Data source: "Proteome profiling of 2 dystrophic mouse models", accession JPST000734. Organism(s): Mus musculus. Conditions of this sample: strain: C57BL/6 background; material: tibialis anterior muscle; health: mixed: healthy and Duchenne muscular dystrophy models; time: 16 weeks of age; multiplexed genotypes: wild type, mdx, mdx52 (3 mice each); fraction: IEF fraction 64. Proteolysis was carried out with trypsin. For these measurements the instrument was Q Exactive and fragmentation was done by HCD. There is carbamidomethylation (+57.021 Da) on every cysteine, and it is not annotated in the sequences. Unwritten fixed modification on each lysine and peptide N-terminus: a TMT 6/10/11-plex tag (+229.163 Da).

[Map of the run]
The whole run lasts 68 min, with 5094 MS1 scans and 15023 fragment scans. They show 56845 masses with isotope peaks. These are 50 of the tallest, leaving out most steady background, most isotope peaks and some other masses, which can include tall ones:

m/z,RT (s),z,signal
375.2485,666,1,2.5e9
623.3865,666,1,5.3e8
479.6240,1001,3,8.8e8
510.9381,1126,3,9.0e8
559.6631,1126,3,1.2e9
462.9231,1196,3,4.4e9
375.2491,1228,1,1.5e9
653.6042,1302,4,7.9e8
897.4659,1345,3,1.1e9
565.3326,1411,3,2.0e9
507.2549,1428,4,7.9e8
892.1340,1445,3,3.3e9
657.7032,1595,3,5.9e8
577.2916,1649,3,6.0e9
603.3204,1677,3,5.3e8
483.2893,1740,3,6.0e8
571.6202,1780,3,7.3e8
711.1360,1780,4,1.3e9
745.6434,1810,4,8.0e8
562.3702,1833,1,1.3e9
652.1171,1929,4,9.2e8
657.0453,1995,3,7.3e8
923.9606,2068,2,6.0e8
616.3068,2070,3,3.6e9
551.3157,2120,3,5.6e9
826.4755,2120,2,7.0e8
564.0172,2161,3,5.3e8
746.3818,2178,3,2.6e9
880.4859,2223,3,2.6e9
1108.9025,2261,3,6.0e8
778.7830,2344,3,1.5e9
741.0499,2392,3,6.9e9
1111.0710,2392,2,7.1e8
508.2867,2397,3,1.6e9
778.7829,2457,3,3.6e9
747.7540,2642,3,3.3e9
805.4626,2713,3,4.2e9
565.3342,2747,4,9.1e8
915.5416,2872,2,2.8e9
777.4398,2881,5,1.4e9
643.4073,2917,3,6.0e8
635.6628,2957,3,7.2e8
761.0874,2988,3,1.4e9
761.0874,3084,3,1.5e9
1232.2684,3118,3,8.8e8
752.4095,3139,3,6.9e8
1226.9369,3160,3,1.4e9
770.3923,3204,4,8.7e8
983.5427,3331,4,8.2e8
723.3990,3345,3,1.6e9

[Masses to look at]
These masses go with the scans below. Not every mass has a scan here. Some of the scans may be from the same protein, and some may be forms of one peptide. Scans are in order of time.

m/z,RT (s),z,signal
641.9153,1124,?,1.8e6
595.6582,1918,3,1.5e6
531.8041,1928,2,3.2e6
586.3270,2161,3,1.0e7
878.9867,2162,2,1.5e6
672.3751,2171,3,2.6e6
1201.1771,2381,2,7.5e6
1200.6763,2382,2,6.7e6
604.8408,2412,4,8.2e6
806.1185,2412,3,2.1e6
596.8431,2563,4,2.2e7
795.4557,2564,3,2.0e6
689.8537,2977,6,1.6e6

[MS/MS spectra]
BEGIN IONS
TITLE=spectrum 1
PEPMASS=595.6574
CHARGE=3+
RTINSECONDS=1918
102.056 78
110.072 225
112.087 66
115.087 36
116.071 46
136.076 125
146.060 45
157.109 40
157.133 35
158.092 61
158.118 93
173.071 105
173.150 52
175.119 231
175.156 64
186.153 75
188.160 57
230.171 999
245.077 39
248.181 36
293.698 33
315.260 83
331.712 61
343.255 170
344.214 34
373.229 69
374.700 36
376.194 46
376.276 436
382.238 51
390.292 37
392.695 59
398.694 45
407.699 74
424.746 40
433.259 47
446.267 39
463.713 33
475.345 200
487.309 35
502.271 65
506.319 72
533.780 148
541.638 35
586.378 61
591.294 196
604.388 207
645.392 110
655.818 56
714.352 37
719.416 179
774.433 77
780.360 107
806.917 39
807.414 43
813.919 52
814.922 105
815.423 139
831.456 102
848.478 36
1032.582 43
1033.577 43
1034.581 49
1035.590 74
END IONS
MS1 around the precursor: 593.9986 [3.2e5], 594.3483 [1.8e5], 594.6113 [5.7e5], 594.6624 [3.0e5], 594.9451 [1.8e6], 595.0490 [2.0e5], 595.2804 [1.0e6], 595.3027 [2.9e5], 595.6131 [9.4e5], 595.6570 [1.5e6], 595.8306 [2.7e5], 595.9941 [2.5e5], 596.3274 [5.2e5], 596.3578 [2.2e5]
Matches:
- LYREGW[Dioxidation]DEVK 0.90
Matched peaks: 102.056 [imm E], 112.087 [imm R-NH3], 136.076 [imm Y], 230.171 [whole tag], 315.260 [a1+], 331.712 [b3++], 343.255 [b1+], 376.276 [y1+], 424.746 [b5++], 475.345 [y2+], 506.319 [b2+], 533.780 [b6++], 586.378 [y3-H2O+], 591.294 [b7++], 604.388 [y3+], 645.392 [b3-NH3+], 655.818 [b8++], 719.416 [y4+], 774.433 [b4-NH3+], 831.456 [b5-NH3+], 848.478 [b5+]

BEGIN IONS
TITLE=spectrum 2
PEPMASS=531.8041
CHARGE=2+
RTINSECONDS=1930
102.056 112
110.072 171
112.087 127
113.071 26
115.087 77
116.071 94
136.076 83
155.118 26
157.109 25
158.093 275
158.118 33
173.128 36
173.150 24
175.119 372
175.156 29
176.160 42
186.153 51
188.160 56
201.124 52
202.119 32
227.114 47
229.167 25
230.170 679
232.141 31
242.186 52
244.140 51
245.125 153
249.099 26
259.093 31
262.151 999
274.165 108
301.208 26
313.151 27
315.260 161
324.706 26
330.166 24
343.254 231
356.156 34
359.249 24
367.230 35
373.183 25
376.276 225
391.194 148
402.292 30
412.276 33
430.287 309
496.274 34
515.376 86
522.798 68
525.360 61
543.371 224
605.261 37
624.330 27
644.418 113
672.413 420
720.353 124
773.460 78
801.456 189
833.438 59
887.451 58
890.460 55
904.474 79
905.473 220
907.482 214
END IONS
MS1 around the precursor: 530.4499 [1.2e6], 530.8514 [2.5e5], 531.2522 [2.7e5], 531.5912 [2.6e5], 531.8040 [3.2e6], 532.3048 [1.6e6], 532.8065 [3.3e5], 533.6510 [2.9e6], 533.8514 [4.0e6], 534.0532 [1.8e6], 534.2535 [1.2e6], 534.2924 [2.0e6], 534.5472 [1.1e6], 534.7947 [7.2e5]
Matches:
- LSLEESR 0.99
Matched peaks: 102.056 [imm E], 112.087 [imm R-NH3], 157.109 [y1-H2O+], 158.093 [y1-NH3+], 173.128 [SL-CO internal], 175.119 [y1+], 201.124 [SL internal], 230.170 [whole tag], 244.140 [y2-H2O+], 245.125 [y2-NH3+], 259.093 [EE internal], 262.151 [y2+], 315.260 [a1+], 330.166 [SLE internal], 343.254 [b1+], 373.183 [y3-H2O+], 391.194 [y3+], 402.292 [a2+], 412.276 [b2-H2O+], 430.287 [b2+], 515.376 [a3+], 522.798 [p-H2O++], 525.360 [b3-H2O+], 543.371 [b3+], 644.418 [a4+], 672.413 [b4+], 720.353 [y6+], 773.460 [a5+], 801.456 [b5+]

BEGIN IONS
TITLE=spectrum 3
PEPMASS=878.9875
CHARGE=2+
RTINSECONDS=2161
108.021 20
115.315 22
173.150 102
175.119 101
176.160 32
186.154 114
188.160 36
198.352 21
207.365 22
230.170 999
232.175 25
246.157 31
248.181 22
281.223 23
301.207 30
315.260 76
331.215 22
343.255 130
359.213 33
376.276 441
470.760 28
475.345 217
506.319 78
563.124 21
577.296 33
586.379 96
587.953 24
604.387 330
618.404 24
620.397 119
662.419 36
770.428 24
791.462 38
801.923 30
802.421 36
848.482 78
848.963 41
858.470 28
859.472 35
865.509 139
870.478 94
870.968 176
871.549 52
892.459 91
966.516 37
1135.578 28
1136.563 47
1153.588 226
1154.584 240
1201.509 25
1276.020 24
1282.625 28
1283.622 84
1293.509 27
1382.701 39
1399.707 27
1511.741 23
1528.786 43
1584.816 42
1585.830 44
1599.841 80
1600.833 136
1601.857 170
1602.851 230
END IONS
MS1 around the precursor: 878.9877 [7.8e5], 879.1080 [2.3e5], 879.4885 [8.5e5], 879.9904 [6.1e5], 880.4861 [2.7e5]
Compared with scan 1, the neutral mass is about 27.99 Da lighter. Shared peaks include scan 1's b1+, b2+, b5+, y1+, y2+ and y3+. Moved by the same mass, divided by the ion's charge: that scan's b7++ to 577.296.
Matches:
- LYREGW[Trp->Kynurenin]DEVK 0.90
Matched peaks: 230.170 [whole tag], 315.260 [a1+], 343.255 [b1+], 376.276 [y1+], 475.345 [y2+], 506.319 [b2+], 577.296 [b7++], 586.379 [y3-H2O+], 604.387 [y3+], 662.419 [b3+], 791.462 [b4+], 848.482 [b5+], 870.478 [p-NH3++], 892.459 [y5-NH3+], 966.516 [y6+], 1135.578 [b7-H2O+], 1136.563 [b7-NH3+], 1153.588 [b7+], 1154.584 [b7+ 13C], 1282.625 [b8+]

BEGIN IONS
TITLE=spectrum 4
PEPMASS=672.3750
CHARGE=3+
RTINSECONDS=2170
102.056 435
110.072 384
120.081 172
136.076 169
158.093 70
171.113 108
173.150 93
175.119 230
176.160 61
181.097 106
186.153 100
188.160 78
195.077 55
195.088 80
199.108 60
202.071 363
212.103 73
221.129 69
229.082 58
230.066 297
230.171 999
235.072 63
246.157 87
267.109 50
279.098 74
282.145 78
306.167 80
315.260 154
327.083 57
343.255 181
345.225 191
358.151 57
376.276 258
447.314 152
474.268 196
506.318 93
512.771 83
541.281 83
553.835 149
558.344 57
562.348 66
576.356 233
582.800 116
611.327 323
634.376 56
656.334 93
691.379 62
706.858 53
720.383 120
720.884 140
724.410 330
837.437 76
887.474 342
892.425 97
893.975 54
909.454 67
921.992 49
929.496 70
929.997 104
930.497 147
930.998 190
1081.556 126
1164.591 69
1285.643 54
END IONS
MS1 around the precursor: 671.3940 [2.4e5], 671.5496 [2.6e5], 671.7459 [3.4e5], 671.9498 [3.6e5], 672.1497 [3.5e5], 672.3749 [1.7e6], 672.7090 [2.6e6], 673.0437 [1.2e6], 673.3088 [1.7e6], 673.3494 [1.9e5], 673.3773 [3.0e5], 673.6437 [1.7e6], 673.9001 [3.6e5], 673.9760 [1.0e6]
Matches:
- LYQKDW[Dioxidation]DEAK 0.90
Matched peaks: 102.056 [imm E], 136.076 [imm Y], 230.171 [whole tag], 315.260 [a1+], 343.255 [b1+], 376.276 [y1+], 447.314 [y2+], 506.318 [b2+], 553.835 [b5++], 558.344 [y3-H2O+], 576.356 [y3+], 634.376 [b3+], 691.379 [y4+], 720.383 [b7++], 720.884 [b7++ 13C], 892.425 [y5-NH3+], 909.454 [y5+]

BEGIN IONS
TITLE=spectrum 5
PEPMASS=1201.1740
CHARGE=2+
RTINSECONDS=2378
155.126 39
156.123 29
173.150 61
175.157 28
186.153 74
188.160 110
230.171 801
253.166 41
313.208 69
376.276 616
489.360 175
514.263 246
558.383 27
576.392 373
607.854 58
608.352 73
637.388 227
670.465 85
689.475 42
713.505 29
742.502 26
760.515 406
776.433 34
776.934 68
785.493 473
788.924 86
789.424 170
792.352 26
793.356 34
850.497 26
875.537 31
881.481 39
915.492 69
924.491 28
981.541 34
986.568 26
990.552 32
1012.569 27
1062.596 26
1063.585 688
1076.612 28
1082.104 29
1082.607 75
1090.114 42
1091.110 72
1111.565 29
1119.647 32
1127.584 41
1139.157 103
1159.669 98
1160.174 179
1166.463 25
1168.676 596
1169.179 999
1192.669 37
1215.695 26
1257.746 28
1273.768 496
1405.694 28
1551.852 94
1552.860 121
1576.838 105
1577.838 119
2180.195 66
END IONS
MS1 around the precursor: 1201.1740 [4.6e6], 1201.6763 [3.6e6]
Matches:
- M[Oxidation]KDYDLREDAISIK at M+1 0.99
Matched peaks: 230.171 [whole tag], 376.276 [y1+], 489.360 [y2+], 514.263 [DLRE internal], 558.383 [y3-H2O+], 576.392 [y3+], 637.388 [y9++], 670.465 [b2-CH4SO+], 689.475 [y4+], 742.502 [y5-H2O+], 760.515 [y5+], 776.433 [y11++], 776.934 [y11++ 13C], 785.493 [b3-CH4SO+], 875.537 [y6+], 986.568 [y7-H2O+], 1063.585 [b5-CH4SO+], 1127.584 [b5+], 1168.676 [p-CH4SO++], 1169.179 [p-CH4SO++ 13C], 1273.768 [y9+], 1551.852 [y11+], 1552.860 [y11+ 13C], 1576.838 [b9-CH4SO+], 1577.838 [b9-CH4SO+ 13C]

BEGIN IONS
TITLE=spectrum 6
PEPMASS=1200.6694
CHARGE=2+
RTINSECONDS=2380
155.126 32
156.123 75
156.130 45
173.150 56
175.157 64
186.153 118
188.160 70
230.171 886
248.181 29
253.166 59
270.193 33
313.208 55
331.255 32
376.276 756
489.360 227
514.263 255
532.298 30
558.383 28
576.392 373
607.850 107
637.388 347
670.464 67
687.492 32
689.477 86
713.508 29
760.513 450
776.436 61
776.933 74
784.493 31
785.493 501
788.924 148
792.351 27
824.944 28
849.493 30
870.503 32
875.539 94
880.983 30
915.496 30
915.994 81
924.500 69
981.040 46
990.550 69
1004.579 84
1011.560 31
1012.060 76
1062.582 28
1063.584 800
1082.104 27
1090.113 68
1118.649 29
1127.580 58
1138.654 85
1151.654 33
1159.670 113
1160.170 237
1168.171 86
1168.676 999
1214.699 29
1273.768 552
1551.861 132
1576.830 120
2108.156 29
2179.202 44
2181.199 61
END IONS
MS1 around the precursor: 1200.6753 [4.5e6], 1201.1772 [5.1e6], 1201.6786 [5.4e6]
Matches:
- M[Oxidation]KDYDLREDAISIK 0.90
Matched peaks: 230.171 [whole tag], 376.276 [y1+], 489.360 [y2+], 514.263 [DLRE internal], 558.383 [y3-H2O+], 576.392 [y3+], 637.388 [y9++], 670.464 [b2-CH4SO+], 689.477 [y4+], 760.513 [y5+], 776.436 [y11++], 776.933 [y11++ 13C], 785.493 [b3-CH4SO+], 824.944 [y12-H2O++], 849.493 [b3+], 875.539 [y6+], 1004.579 [y7+], 1063.584 [b5-CH4SO+], 1127.580 [b5+], 1168.676 [p-CH4SO++], 1273.768 [y9+], 1551.861 [y11+], 1576.830 [b9-CH4SO+]

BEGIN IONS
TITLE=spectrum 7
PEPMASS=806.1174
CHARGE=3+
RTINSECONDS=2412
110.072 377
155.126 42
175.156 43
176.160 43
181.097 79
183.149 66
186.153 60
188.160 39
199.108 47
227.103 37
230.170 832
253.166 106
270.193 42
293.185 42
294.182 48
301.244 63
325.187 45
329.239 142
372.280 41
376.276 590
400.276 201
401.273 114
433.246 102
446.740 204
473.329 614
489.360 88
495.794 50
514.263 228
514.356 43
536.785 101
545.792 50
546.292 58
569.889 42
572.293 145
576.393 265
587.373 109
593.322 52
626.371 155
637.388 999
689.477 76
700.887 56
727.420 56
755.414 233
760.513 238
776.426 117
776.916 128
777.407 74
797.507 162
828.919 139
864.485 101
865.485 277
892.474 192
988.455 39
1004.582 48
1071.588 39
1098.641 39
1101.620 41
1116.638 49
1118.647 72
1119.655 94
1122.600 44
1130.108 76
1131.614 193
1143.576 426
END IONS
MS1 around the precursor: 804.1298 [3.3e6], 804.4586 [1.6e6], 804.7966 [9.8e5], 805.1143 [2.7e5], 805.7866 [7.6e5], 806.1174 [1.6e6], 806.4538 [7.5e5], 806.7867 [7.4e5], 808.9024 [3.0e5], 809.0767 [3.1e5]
Against scan 6, this peptide measures about 16.01 Da heavier. Shared peaks include that scan's y1+, y2+, y3+, y4+, y5+, y7+, y9++ and y11++. Shifted by that mass: that scan's b3+ to 865.485, b5+ to 1143.576.
Matches:
- M[Dioxidation]KDYDLREDAISIK 0.90
Matched peaks: 230.170 [whole tag], 376.276 [y1+], 433.246 [b3++], 489.360 [y2+], 514.263 [DLRE internal], 572.293 [b5++], 576.393 [y3+], 637.388 [y9++], 689.477 [y4+], 760.513 [y5+], 776.426 [y11++], 828.919 [b9++], 865.485 [b3+], 1004.582 [y7+], 1143.576 [b5+]

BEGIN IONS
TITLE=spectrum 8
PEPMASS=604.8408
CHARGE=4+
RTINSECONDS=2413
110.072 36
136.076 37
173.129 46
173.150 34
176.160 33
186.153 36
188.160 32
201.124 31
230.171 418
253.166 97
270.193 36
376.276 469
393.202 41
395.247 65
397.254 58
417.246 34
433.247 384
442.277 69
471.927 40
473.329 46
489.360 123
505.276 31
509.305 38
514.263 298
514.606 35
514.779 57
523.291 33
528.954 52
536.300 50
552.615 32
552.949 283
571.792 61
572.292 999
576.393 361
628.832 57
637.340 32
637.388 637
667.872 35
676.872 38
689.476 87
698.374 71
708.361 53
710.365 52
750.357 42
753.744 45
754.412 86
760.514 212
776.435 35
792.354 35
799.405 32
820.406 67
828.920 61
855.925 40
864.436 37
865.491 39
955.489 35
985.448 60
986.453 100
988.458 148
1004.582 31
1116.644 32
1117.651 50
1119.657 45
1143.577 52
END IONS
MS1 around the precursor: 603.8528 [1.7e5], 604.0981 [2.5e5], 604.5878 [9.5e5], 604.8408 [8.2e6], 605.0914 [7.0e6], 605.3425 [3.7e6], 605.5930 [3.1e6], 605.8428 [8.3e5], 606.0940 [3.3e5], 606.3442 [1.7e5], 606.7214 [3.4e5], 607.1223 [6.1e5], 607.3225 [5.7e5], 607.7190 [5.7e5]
The same neutral mass as scan 7, in a different charge state and at about the same time. The peaks in common include scan 7's y1+, y2+, y3+, y4+, y5+, y7+, y9++ and y11++.
Matches:
- M[Dioxidation]KDYDLREDAISIK 0.90
Matched peaks: 136.076 [imm Y], 173.129 [IS-CO internal], 201.124 [IS internal], 230.171 [whole tag], 270.193 [LR internal], 376.276 [y1+], 393.202 [b1+], 433.247 [b3++], 489.360 [y2+], 514.263 [DLRE internal], 514.606 [b8+++], 514.779 [b4++], 552.949 [b9+++], 572.292 [b5++], 576.393 [y3+], 628.832 [b6++], 637.388 [y9++], 689.476 [y4+], 698.374 [b7-NH3++], 760.514 [y5+], 776.435 [y11++], 820.406 [b9-NH3++], 828.920 [b9++], 855.925 [b10-NH3++], 864.436 [b10++], 865.491 [b3+], 955.489 [b12-H2O++], 1004.582 [y7+], 1143.577 [b5+]

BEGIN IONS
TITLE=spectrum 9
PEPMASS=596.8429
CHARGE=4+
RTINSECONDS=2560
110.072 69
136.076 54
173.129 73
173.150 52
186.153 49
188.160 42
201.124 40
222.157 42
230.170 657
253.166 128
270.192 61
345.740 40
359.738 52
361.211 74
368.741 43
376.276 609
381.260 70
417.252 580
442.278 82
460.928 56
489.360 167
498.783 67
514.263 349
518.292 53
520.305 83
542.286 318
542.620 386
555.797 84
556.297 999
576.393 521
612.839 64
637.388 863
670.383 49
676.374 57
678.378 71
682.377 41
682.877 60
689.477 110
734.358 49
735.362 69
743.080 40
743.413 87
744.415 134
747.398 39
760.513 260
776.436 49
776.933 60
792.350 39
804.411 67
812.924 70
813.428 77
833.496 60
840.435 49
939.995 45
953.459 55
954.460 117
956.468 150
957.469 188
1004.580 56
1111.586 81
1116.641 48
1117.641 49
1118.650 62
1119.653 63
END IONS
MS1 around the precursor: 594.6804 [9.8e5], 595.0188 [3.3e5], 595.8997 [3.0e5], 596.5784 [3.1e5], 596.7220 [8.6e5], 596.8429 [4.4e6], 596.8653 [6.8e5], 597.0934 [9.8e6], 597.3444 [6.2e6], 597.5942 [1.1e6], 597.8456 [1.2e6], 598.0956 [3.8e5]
Compared with scan 6, this peptide measures about 15.98 Da lighter. Shared peaks include that scan's y1+, y2+, y3+, y4+, y5+, y7+, y9++ and y11++. Shifted by that mass: scan 6's b3+ to 833.496, b5+ to 1111.586.
Matches:
- MKDYDLREDAISIK 0.99
Matched peaks: 136.076 [imm Y], 173.129 [IS-CO internal], 201.124 [IS internal], 230.170 [whole tag], 270.192 [LR internal], 359.738 [b2++], 361.211 [b1+], 376.276 [y1+], 417.252 [b3++], 460.928 [b7+++], 489.360 [y2+], 498.783 [b4++], 514.263 [DLRE internal], 542.286 [b9+++], 542.620 [b9+++ 13C], 556.297 [b5++], 576.393 [y3+], 612.839 [b6++], 637.388 [y9++], 682.377 [b7-NH3++], 682.877 [b7-NH3++ 13C], 689.477 [y4+], 760.513 [y5+], 776.436 [y11++], 776.933 [y11++ 13C], 804.411 [b9-NH3++], 812.924 [b9++], 813.428 [b9++ 13C], 833.496 [b3+], 939.995 [b12-NH3++], 1004.580 [y7+], 1111.586 [b5+]

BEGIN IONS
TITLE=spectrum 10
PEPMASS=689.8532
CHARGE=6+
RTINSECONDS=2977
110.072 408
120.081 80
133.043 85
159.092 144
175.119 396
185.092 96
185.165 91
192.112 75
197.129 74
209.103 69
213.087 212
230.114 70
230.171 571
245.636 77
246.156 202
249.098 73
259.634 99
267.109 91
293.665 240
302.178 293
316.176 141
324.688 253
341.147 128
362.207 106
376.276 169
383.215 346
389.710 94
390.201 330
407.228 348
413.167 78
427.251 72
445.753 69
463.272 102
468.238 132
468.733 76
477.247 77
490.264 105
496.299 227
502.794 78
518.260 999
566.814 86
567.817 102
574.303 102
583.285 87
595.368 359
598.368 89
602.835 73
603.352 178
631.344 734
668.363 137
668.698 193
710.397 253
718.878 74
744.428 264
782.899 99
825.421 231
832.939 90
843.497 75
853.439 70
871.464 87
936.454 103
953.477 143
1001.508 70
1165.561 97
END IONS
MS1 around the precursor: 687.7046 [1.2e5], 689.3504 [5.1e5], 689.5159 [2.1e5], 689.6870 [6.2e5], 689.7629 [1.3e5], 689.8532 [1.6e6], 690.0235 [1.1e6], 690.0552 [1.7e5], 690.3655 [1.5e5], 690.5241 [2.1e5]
Matches:
- CQILVSDIDYKHPLHEWTCLPDQN[Deamidated]DVIHAR at M+2 0.90
Matched peaks: 110.072 [imm H], 133.043 [imm C(cam)], 159.092 [imm W], 175.119 [y1+], 185.092 [PD-CO internal], 192.112 [y3++], 209.103 [HA internal], 213.087 [PD internal], 230.171 [whole tag], 246.156 [y2+], 249.098 [HE-H2O internal], 267.109 [HE internal], 341.147 [PDQ internal], 362.207 [a1+], 383.215 [y3+], 390.201 [b1+], 468.238 [y8-H2O++], 468.733 [y8-NH3++], 477.247 [y8++], 490.264 [a2+], 496.299 [y4+], 518.260 [b2+], 583.285 [y10++], 595.368 [y5+], 603.352 [a3+], 631.344 [b3+], 710.397 [y6+], 744.428 [b4+], 825.421 [y7+], 843.497 [b5+], 936.454 [y8-NH3+], 953.477 [y8+], 1165.561 [y10+]

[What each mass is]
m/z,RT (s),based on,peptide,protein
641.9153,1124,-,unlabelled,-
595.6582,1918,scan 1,LYREGW[Dioxidation]DEVK,Neb
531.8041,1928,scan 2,LSLEESR,Neb
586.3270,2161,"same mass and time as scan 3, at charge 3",LYREGW[Trp->Kynurenin]DEVK,Neb
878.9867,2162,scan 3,LYREGW[Trp->Kynurenin]DEVK,Neb
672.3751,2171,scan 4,LYQKDW[Dioxidation]DEAK,Neb
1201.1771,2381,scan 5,M[Oxidation]KDYDLREDAISIK at M+1,Neb
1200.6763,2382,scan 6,M[Oxidation]KDYDLREDAISIK,Neb
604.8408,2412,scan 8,M[Dioxidation]KDYDLREDAISIK,Neb
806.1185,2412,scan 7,M[Dioxidation]KDYDLREDAISIK,Neb
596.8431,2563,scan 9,MKDYDLREDAISIK,Neb
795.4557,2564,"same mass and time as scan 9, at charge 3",MKDYDLREDAISIK,Neb
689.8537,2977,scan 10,CQILVSDIDYKHPLHEWTCLPDQN[Deamidated]DVIHAR at M+2,Neb

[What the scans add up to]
- Scans 1, 2, 3, 4, 5, 6, 7, 8, 9 and 10: 5 peptides of Nebulin (Neb, A0A571BF58). These scans cover residues 2025-2031, 3096-3125, 3977-3990, 4210-4219 and 4696-4705 of its 7523 residues.